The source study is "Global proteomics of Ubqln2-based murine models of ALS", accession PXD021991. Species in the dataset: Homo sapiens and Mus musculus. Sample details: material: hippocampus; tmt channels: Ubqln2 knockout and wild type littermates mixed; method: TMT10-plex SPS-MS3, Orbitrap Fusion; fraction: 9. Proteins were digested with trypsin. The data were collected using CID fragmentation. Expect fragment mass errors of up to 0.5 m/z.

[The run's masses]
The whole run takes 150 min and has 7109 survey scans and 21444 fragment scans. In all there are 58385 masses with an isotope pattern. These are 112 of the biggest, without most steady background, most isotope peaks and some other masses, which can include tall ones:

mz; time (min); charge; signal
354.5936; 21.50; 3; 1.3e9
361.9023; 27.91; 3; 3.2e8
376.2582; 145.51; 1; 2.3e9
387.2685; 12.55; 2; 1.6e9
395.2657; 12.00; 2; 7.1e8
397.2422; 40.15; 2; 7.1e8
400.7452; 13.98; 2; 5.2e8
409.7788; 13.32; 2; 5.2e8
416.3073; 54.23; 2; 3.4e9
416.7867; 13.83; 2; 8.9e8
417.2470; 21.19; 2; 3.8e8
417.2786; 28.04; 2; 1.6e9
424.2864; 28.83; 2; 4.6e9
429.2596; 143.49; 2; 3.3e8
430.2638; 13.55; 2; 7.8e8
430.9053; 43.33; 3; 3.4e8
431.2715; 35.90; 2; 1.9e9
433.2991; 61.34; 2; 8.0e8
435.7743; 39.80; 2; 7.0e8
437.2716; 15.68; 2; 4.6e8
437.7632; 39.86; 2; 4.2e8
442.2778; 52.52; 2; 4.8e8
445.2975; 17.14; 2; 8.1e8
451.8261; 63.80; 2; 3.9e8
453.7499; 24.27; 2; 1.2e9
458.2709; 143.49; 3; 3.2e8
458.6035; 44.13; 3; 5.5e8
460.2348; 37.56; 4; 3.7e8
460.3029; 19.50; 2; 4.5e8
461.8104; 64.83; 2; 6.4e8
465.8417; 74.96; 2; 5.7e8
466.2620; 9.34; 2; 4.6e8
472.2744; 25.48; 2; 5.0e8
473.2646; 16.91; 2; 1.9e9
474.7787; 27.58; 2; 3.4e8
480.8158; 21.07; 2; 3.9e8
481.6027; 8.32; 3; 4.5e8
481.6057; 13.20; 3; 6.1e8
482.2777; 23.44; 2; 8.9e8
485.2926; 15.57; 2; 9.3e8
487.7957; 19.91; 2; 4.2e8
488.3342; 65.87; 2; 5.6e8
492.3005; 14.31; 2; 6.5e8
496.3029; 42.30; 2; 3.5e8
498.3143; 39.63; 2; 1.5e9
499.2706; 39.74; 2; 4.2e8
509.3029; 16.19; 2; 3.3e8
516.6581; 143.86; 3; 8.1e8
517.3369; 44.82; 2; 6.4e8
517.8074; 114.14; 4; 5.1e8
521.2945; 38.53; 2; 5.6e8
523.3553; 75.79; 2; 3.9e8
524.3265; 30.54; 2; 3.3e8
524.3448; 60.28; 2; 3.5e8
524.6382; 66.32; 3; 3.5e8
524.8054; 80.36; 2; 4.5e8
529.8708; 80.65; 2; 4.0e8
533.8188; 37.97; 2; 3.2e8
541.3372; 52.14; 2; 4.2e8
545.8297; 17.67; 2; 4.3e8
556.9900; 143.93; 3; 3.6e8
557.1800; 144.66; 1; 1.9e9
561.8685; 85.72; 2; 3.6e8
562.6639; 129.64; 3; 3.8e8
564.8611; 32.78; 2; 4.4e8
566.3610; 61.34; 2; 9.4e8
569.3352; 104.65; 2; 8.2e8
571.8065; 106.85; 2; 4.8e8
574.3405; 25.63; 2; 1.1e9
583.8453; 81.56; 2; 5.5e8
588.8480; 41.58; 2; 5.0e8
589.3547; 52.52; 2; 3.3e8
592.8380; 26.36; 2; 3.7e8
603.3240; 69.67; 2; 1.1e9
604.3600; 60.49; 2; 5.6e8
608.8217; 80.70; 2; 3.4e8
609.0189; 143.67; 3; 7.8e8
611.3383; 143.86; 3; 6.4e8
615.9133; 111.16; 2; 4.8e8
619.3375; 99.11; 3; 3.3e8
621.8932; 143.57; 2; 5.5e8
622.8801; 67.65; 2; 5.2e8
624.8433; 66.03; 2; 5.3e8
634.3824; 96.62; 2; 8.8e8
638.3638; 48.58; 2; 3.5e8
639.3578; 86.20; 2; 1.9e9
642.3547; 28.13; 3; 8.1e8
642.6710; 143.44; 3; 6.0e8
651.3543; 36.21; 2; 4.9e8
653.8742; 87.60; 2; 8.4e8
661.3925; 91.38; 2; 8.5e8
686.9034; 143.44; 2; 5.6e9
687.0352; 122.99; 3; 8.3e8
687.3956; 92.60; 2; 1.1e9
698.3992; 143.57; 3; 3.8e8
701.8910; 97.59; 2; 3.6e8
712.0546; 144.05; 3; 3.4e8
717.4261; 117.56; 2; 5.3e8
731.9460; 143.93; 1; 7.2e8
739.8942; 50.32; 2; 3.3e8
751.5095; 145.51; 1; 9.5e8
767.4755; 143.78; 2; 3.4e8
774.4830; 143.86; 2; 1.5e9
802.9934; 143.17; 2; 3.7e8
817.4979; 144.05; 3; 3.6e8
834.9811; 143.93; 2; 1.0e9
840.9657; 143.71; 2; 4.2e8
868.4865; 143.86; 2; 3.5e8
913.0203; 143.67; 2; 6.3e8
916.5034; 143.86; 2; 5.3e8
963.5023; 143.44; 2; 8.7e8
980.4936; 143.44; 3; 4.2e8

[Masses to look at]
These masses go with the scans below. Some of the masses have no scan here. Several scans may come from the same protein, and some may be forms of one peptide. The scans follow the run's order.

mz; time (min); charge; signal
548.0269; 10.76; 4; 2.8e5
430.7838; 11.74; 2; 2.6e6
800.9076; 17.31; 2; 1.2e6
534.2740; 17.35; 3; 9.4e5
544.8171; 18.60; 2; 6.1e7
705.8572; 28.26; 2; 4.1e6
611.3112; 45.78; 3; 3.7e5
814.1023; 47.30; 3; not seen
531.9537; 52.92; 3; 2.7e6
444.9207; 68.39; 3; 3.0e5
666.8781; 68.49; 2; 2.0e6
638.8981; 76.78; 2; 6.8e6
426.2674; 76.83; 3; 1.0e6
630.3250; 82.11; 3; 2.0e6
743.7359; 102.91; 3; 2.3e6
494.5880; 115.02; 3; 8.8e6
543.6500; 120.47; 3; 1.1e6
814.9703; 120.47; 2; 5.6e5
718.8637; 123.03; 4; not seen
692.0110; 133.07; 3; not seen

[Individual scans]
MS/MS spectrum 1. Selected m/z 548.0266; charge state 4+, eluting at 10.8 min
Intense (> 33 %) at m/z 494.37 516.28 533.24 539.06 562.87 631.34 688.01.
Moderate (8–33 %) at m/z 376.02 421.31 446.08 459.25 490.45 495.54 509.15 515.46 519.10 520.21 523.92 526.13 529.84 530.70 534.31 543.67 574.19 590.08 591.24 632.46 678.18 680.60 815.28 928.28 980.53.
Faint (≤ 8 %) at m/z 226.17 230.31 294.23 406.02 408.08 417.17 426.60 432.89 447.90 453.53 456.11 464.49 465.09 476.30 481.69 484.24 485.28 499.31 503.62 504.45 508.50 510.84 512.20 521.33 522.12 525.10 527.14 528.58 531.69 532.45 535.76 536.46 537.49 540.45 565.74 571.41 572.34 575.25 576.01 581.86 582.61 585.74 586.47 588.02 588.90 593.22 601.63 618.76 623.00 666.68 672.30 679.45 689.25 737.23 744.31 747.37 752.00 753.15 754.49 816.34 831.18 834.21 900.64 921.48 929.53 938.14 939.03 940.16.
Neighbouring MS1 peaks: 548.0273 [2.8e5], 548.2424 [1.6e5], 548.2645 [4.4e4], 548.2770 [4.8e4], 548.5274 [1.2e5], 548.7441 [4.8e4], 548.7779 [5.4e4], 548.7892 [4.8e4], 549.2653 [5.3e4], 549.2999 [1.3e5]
Candidates: {"[+229.1629]-SESGPQLHHRPC[+57.0215]PASSGR": "99%"}
Annotated peaks: y(4)+ at 406.02, y(11)+++ at 421.31, b(2)+ at 446.08, y(9)++ at 494.37, b(3)+ or b(8)++ at 533.24, prec-H2O++++ at 543.67, y(10)++ at 562.87, y(6)+ at 574.19, y(6)+ M+1 at 575.25, b(4)+ at 590.08, b(4)+ M+1 at 591.24, y(11)++ at 631.34, y(12)++ at 688.01, b(6)+ at 815.28, b(6)+ M+1 at 816.34, y(8)+ at 831.18, b(7)+ at 928.28

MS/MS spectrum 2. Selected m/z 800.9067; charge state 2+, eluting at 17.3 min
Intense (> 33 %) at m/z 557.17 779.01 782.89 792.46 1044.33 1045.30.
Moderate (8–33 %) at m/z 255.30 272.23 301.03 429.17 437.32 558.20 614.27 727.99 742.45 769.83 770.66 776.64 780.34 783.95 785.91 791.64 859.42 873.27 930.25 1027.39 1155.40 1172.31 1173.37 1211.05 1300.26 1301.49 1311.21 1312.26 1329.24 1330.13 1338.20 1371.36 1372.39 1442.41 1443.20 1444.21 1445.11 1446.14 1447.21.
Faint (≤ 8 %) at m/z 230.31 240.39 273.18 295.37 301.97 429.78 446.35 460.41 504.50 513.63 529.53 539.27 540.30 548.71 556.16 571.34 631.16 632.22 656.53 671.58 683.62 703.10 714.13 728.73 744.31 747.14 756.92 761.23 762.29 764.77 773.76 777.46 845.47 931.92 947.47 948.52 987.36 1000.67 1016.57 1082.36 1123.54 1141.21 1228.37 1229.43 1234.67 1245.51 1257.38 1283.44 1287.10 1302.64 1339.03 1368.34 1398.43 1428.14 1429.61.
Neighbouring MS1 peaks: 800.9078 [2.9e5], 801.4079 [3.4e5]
Candidates: {"[+229.1629]-AQQGQMGNPSTPR": "99%"}
Annotated peaks: y(2)+ at 272.23, b(1)+ at 301.03, b(2)+ at 429.17, y(5)+ or b(3)+ at 557.17, b(4)+ at 614.27, y(7)+ at 727.99, b(5)+ at 742.45, prec-H2O++ at 791.64, y(8)+ at 859.42, b(6)+ at 873.27, b(7)+ at 930.25, y(9)+ at 987.36, b(8)-NH3+ or y(10)-NH3+ at 1027.39, y(10)+ at 1044.33, y(10)+ M+1 at 1045.30, b(9)-H2O+ at 1123.54, y(11)-NH3+ at 1155.40, y(11)+ at 1172.31, y(11)+ M+1 at 1173.37, b(10)+ at 1228.37, y(12)-NH3+ at 1283.44, y(12)+ at 1300.26, b(11)+ at 1329.24, b(11)+ M+1 at 1330.13

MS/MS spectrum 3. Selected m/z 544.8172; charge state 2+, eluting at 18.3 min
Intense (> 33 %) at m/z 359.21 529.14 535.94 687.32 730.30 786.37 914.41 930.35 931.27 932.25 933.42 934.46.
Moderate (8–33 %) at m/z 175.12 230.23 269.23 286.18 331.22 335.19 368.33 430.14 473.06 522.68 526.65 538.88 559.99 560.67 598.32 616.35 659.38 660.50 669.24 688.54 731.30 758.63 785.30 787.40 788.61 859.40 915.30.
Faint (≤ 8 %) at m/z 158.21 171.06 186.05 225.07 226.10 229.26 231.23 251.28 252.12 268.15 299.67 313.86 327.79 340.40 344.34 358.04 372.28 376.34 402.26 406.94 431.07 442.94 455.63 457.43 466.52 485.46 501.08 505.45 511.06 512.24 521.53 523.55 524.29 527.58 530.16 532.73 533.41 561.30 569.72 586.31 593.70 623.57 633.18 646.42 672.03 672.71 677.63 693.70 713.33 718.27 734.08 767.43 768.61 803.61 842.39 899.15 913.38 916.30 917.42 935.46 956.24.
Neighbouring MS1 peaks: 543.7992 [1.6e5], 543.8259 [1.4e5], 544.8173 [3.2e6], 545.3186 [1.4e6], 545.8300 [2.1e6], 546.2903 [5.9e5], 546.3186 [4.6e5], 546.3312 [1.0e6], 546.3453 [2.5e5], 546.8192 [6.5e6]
Candidates: {"[+229.1629]-EAVSAVQR": "99%"}
Annotated peaks: y(1)+ at 175.12, a(1)+ at 331.22, b(1)+ at 359.21, b(2)+ at 430.14, b(2)+ M+1 at 431.07, y(4)+ at 473.06, b(3)+ at 529.14, b(3)+ M+1 at 530.16, prec-H2O++ at 535.94, y(5)+ at 559.99, b(4)-H2O+ at 598.32, b(4)+ at 616.35, y(6)+ at 659.38, y(6)+ M+1 at 660.50, b(5)-H2O+ at 669.24, b(5)+ at 687.32, y(7)-NH3+ at 713.33, y(7)+ at 730.30, y(7)+ M+1 at 731.30, b(6)+ at 786.37, b(6)+ M+1 at 787.40, b(7)+ at 914.41, b(7)+ M+1 at 915.30

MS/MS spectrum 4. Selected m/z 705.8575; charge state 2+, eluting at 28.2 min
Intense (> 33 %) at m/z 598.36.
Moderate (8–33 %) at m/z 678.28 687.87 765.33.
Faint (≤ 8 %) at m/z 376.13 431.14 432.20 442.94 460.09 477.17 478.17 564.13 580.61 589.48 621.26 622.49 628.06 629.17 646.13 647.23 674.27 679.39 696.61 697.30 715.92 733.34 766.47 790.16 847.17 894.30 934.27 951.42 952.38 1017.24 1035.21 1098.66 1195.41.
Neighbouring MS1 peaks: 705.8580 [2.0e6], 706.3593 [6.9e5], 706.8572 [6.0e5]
Candidates: {"TNPFGESGGSTK[+229.1629]": "99%"}
Annotated peaks: y(1)+ at 376.13, y(2)+ at 477.17, y(2)+ M+1 at 478.17, y(3)+ at 564.13, y(10)++ at 598.36, y(4)+ at 621.26, b(6)-NH3+ at 629.17, b(6)+ at 646.13, b(6)+ M+1 at 647.23, y(5)+ at 678.28, y(5)+ M+1 at 679.39, b(7)+ at 733.34, y(6)+ at 765.33, y(6)+ M+1 at 766.47, y(8)+ at 951.42, y(8)+ M+1 at 952.38, y(10)+ at 1195.41

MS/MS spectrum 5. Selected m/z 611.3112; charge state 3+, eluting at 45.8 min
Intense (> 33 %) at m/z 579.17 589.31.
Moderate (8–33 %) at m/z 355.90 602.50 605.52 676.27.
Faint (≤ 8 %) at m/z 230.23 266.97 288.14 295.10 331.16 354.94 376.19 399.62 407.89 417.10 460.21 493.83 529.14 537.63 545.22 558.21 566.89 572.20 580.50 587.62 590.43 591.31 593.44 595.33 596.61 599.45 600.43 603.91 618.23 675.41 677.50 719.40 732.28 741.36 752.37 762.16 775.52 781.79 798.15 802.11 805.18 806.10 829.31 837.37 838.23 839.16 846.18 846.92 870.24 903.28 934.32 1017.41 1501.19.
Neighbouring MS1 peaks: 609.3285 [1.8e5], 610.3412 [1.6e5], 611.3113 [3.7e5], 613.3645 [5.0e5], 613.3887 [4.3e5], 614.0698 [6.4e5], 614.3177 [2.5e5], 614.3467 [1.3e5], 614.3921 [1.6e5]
Candidates: {"[+229.1629]-VMTDVAGNPEEERR": "99%"}
Annotated peaks: y(10)++ at 579.17, y(4)+ at 589.31, y(4)+ M+1 at 590.43, prec-H2O+++ at 605.52, b(4)+ at 676.27, y(13)++ at 752.37, b(5)+ at 775.52

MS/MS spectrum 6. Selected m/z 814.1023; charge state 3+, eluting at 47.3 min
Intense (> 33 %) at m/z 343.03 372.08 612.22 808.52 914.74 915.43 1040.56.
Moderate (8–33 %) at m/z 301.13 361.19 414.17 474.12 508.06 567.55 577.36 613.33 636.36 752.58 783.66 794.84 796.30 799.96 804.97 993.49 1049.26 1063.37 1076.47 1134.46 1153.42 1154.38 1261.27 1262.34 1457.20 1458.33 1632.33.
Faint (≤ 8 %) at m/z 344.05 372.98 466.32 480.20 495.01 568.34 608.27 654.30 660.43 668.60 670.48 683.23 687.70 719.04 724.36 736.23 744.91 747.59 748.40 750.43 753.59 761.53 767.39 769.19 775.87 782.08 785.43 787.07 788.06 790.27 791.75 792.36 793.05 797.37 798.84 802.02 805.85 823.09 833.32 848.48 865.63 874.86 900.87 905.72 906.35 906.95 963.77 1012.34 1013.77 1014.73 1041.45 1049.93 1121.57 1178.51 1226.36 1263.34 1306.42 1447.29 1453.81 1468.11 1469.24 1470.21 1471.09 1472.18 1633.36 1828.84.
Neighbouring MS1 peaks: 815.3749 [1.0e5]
Candidates: {"[+229.1629]-AAPPPGQSQAQGQGQPVPTAPAR": "99%"}
Annotated peaks: b(1)+ at 301.13, y(3)+ at 343.03, b(2)+ at 372.08, b(2)+ M+1 at 372.98, y(4)+ at 414.17, y(6)+ at 612.22, y(6)+ M+1 at 613.33, b(12)++ at 660.43, b(13)++ at 724.36, y(8)-H2O+ at 790.27, b(7)+ at 848.48, b(17)++ at 914.74, y(10)+ at 993.49, b(20)-H2O++ at 1040.56, b(20)++ at 1049.26, b(9)+ at 1063.37, y(11)+ at 1121.57, b(10)+ at 1134.46, y(12)+ at 1178.51, b(11)+ at 1262.34, b(11)+ M+1 at 1263.34, y(13)+ at 1306.42, b(17)+ at 1828.84

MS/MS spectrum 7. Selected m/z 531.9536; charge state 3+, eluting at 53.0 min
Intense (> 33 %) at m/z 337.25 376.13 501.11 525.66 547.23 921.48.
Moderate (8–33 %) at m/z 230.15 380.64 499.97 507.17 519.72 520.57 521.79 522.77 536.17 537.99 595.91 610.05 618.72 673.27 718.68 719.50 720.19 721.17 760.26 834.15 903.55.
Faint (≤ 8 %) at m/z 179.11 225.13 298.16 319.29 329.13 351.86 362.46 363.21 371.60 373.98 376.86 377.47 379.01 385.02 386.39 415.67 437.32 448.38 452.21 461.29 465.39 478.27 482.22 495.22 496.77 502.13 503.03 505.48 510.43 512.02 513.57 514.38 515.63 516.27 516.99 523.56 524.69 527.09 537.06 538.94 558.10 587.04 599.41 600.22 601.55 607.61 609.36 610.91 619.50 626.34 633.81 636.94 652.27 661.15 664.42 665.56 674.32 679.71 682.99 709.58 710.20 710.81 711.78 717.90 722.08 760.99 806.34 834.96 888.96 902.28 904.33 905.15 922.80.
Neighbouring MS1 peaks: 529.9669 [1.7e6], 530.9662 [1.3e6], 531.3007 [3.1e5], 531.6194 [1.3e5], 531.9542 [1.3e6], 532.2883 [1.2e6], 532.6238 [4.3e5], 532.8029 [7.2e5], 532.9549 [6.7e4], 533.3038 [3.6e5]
Candidates: {"[+229.1629]-VGDYGLSHC[+57.0215]K[+229.1629]": "99%"}
Annotated peaks: b(1)+ at 329.13, y(3)++ at 337.25, y(1)+ at 376.13, y(4)++ at 380.64, b(3)+ at 501.11, b(3)+ M+1 at 502.13, b(8)-H2O++ at 520.57, y(2)+ at 536.17, y(2)+ M+1 at 537.06, y(7)++ at 547.23, y(8)-H2O++ at 595.91, b(9)++ at 610.05, y(3)+ at 673.27, y(3)+ M+1 at 674.32, b(5)+ at 721.17, b(5)+ M+1 at 722.08, y(4)+ at 760.26, b(7)+ at 921.48

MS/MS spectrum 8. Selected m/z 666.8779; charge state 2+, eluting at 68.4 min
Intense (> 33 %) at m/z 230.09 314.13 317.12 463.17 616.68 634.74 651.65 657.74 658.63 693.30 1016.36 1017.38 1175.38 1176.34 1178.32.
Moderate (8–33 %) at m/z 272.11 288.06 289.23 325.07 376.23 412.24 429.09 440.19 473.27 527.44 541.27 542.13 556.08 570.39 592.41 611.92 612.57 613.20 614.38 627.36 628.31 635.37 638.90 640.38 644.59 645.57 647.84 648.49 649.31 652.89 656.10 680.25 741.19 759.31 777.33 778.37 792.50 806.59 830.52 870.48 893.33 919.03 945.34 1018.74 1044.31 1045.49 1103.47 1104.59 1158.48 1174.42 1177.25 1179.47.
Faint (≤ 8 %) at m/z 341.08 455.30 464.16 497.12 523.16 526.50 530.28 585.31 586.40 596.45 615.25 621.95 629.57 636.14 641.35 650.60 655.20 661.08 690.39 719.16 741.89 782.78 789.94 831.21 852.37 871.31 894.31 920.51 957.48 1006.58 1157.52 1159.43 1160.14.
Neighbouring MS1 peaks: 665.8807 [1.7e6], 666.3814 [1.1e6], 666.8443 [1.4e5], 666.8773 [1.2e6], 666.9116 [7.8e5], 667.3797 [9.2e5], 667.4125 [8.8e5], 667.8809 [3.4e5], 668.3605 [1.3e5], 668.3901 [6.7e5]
Candidates: {"[+229.1629]-SPLSYPAVNR": "99%"}
Annotated peaks: y(2)-NH3+ at 272.11, y(2)+ or a(1)+ at 289.23, b(1)+ at 317.12, b(3)+ at 527.44, y(5)+ at 556.08, a(4)+ at 586.40, b(4)-H2O+ at 596.45, b(4)+ at 614.38, b(4)+ M+1 at 615.25, prec-H2O++ at 657.74, y(6)+ at 719.16, b(5)-H2O+ at 759.31, b(5)+ at 777.33, b(5)+ M+1 at 778.37, b(7)+ at 945.34, y(9)+ at 1016.36, y(9)+ M+1 at 1017.38, b(8)+ at 1044.31, b(9)+ at 1158.48, b(9)+ M+1 at 1159.43

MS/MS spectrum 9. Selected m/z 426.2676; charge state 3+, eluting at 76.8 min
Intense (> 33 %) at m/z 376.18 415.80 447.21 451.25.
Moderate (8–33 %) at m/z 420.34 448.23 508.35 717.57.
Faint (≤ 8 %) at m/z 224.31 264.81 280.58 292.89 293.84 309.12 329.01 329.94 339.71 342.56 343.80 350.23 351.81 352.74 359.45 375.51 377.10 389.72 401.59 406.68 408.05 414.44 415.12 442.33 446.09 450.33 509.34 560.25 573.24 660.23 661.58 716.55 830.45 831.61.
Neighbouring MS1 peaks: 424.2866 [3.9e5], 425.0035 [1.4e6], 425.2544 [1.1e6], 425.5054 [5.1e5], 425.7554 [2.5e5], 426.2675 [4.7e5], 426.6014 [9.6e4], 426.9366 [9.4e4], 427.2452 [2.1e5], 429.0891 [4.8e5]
Candidates: {"[+229.1629]-ETLSGLAK[+229.1629]": "85%", "[+229.1629]-M[+15.9949]ALRPSK[+229.1629]": "10%"}
Another sequence also explains some of the peaks.
Annotated peaks (top candidate): y(3)++ at 280.58, y(4)++ at 309.12, b(5)-H2O++ at 350.23, y(1)+ at 376.18, y(1)+ M+1 at 377.10, b(6)-H2O++ at 406.68, b(6)++ at 415.80, prec-H2O+++ at 420.34, y(2)+ at 447.21, y(2)+ M+1 at 448.23, b(7)++ at 451.25, b(3)+ at 573.24, b(4)+ at 660.23, b(6)+ at 830.45, b(6)+ M+1 at 831.61

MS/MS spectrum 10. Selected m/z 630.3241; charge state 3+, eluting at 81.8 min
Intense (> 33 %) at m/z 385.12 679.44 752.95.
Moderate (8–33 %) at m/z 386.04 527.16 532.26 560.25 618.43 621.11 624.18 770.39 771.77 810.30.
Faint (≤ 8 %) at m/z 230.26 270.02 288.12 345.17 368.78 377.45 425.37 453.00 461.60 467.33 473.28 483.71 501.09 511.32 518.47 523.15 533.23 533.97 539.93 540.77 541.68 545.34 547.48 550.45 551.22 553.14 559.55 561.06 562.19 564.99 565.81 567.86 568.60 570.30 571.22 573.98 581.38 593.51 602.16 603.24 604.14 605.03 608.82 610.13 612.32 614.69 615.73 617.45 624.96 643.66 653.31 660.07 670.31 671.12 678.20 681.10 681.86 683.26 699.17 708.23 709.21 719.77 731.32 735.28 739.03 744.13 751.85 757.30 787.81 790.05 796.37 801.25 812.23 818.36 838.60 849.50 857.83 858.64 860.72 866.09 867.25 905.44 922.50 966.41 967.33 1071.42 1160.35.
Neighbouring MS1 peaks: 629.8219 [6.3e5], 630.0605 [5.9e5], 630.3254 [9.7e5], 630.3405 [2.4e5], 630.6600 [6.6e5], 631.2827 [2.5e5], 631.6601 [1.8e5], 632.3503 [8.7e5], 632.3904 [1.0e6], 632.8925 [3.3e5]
Candidates: {"[+229.1629]-DPPAADSTSSQAFPLR": "99%"}
Annotated peaks: b(1)+ at 345.17, y(3)+ at 385.12, y(3)+ M+1 at 386.04, b(9)-H2O++ at 527.16, y(4)+ at 532.26, y(4)+ M+1 at 533.23, y(5)+ at 603.24, b(4)+ at 610.13, prec-H2O+++ at 624.18, b(12)++ at 679.44, b(13)++ at 752.95, y(7)+ at 818.36, y(8)+ at 905.44, b(8)-H2O+ at 966.41, b(8)-H2O+ M+1 at 967.33

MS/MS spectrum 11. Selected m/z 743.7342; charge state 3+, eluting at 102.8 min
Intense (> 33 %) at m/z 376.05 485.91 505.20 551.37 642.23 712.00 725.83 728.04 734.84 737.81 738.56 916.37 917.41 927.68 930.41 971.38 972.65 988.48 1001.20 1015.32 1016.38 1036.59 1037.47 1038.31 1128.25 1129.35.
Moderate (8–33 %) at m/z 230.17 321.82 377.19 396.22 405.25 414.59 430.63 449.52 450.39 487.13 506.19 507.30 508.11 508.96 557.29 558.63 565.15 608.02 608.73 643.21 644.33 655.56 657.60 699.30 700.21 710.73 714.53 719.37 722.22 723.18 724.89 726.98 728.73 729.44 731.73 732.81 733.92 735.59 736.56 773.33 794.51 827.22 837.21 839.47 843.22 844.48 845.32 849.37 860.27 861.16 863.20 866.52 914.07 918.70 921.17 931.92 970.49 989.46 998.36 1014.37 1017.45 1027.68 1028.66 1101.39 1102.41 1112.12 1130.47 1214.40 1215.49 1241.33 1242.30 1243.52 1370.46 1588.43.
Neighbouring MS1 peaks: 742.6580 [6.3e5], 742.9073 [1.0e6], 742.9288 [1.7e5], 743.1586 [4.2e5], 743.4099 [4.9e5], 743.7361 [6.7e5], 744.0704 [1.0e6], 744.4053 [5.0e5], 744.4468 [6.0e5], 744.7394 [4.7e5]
Candidates: no confident match

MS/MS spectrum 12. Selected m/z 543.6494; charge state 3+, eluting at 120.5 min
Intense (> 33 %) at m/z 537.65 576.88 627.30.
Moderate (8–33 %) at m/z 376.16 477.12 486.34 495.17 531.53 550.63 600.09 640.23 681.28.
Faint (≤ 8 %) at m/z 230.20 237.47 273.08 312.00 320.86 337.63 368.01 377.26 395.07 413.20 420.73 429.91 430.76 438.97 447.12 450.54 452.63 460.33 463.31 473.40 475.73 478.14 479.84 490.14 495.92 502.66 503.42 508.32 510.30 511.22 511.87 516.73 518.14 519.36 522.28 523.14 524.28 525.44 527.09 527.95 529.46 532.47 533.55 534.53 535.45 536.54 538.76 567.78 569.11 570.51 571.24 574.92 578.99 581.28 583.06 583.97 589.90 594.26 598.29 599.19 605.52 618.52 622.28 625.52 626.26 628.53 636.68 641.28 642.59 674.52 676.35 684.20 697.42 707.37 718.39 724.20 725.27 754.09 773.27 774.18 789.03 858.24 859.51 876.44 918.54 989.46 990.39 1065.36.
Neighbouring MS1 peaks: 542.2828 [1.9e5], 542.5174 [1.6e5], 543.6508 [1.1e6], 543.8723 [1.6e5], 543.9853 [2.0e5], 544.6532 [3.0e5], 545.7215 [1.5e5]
Candidates: {"[+229.1629]-VM[+15.9949]EALSLYTK[+229.1629]": "99%"}
Annotated peaks: y(1)+ at 376.16, y(2)+ at 477.12, y(2)+ M+1 at 478.14, b(7)-H2O++ at 486.34, b(7)++ at 495.17, prec-H2O+++ at 537.65, b(8)++ at 576.88, y(3)-H2O+ at 622.28, b(9)++ at 627.30, y(3)+ at 640.23, y(3)+ M+1 at 641.28, b(6)+ at 876.44

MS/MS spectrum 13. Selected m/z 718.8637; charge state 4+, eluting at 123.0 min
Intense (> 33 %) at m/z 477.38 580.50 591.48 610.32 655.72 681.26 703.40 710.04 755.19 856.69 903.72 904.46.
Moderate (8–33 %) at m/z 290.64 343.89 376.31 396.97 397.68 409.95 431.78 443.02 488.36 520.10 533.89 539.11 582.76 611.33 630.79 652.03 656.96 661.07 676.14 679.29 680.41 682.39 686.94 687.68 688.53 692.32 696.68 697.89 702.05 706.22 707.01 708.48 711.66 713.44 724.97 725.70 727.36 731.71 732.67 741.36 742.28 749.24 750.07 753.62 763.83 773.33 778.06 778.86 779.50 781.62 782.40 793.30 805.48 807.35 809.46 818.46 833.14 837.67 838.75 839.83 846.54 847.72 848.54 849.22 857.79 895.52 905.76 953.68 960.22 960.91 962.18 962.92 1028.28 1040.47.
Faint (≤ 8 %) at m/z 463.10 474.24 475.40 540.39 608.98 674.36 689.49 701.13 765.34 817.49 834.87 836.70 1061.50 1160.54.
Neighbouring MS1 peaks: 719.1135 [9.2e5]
Candidates: {"[+229.1629]-NVHVNC[+57.0215]LDENGMTPLMHAAYK[+229.1629]": "99%"}
Annotated peaks: b(3)++ at 290.64, y(1)+ at 376.31, b(6)++ at 477.38, b(7)++ at 533.89, y(2)+ at 539.11, b(3)+ or y(8)++ at 580.50, b(8)++ at 591.48, y(3)+ at 610.32, y(3)+ M+1 at 611.33, b(9)++ at 655.72, b(4)+ at 679.29, y(4)+ at 681.26, y(4)+ M+1 at 682.39, y(10)++ at 696.68, y(11)++ at 724.97, b(11)++ at 741.36, b(18)+++ at 755.19, y(12)++ at 781.62, b(5)+ at 793.30, y(5)+ at 818.46, y(13)++ at 846.54, y(14)++ at 903.72, b(16)++ at 1028.28, y(16)++ at 1040.47

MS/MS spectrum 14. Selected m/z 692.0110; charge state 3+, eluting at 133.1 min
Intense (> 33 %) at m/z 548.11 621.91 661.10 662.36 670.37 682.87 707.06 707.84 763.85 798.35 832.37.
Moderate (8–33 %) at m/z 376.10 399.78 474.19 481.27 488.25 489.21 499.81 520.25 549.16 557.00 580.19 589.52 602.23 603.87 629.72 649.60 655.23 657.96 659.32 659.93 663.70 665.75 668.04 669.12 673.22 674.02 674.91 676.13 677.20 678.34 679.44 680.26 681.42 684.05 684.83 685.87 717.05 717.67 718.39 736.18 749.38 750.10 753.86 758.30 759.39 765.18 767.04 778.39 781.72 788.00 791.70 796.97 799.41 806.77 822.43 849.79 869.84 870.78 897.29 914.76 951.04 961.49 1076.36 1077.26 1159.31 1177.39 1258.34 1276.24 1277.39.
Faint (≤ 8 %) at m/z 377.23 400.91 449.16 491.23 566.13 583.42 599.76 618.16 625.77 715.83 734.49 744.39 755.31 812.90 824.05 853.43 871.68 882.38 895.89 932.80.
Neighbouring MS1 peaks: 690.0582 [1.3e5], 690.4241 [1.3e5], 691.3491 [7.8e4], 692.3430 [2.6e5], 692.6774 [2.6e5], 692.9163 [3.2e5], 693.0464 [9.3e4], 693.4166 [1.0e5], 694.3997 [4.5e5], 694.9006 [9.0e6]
Candidates: {"[+229.1629]-MLQDDEDTVHLPFER": "99%"}
Annotated peaks: y(6)++ at 399.78, y(7)++ at 449.16, b(2)+ at 474.19, y(8)++ at 499.81, y(4)+ at 548.11, y(4)+ M+1 at 549.16, b(3)+ at 602.23, y(10)++ at 621.91, y(5)+ at 661.10, y(11)++ at 679.44, b(10)++ at 707.06, b(11)++ at 763.85, y(6)+ at 798.35, y(6)+ M+1 at 799.41, b(5)+ at 832.37, y(7)+ at 897.29, b(6)+ at 961.49, b(7)+ at 1076.36, b(7)+ M+1 at 1077.26, b(8)+ at 1177.39

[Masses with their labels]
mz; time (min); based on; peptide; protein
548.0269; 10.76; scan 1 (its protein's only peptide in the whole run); [+229.1629]-SESGPQLHHRPC[+57.0215]PASSGR; Mtmr3 (rests on one peptide)
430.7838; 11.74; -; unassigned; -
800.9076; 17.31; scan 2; [+229.1629]-AQQGQMGNPSTPR; Aatk
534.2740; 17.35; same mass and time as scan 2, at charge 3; [+229.1629]-AQQGQMGNPSTPR; Aatk
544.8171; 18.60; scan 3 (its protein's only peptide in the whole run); [+229.1629]-EAVSAVQR; Sdsl (rests on one peptide)
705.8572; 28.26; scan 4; TNPFGESGGSTK[+229.1629]; Appl1
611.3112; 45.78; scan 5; [+229.1629]-VMTDVAGNPEEERR; Smarcd3
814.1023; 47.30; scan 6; [+229.1629]-AAPPPGQSQAQGQGQPVPTAPAR; Smarcd3
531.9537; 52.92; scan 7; [+229.1629]-VGDYGLSHC[+57.0215]K[+229.1629]; Aatk
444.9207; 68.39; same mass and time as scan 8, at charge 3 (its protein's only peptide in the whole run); [+229.1629]-SPLSYPAVNR; Dock4 (rests on one peptide)
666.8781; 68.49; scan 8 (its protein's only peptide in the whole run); [+229.1629]-SPLSYPAVNR; Dock4 (rests on one peptide)
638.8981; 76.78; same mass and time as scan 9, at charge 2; [+229.1629]-ETLSGLAK[+229.1629]; -
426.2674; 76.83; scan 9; [+229.1629]-ETLSGLAK[+229.1629]; -
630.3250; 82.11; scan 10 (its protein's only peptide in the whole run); [+229.1629]-DPPAADSTSSQAFPLR; Gag protein (Q6YIY0) (rests on one peptide)
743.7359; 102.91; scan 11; unassigned; -
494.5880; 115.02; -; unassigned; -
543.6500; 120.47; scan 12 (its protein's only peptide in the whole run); [+229.1629]-VM[+15.9949]EALSLYTK[+229.1629]; Stam (rests on one peptide)
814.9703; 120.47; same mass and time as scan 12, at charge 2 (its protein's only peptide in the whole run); [+229.1629]-VM[+15.9949]EALSLYTK[+229.1629]; Stam (rests on one peptide)
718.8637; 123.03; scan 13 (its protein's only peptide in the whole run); [+229.1629]-NVHVNC[+57.0215]LDENGMTPLMHAAYK[+229.1629]; Ankmy2 (rests on one peptide)
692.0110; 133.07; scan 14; [+229.1629]-MLQDDEDTVHLPFER; Slc4a7

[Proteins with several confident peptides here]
- Scans 2 and 7: 2 peptides of Serine/threonine-protein kinase LMTK1 (Aatk, Q80YE4). These scans cover residues 270-279 and 1120-1132 of its 1365 residues.
- Scans 5 and 6: 2 peptides of SWI/SNF-related matrix-associated actin-dependent regulator of chromatin subfamily D member 3 (Smarcd3, Q6P9Z1). These scans cover residues 72-94 and 433-446 of its 483 residues.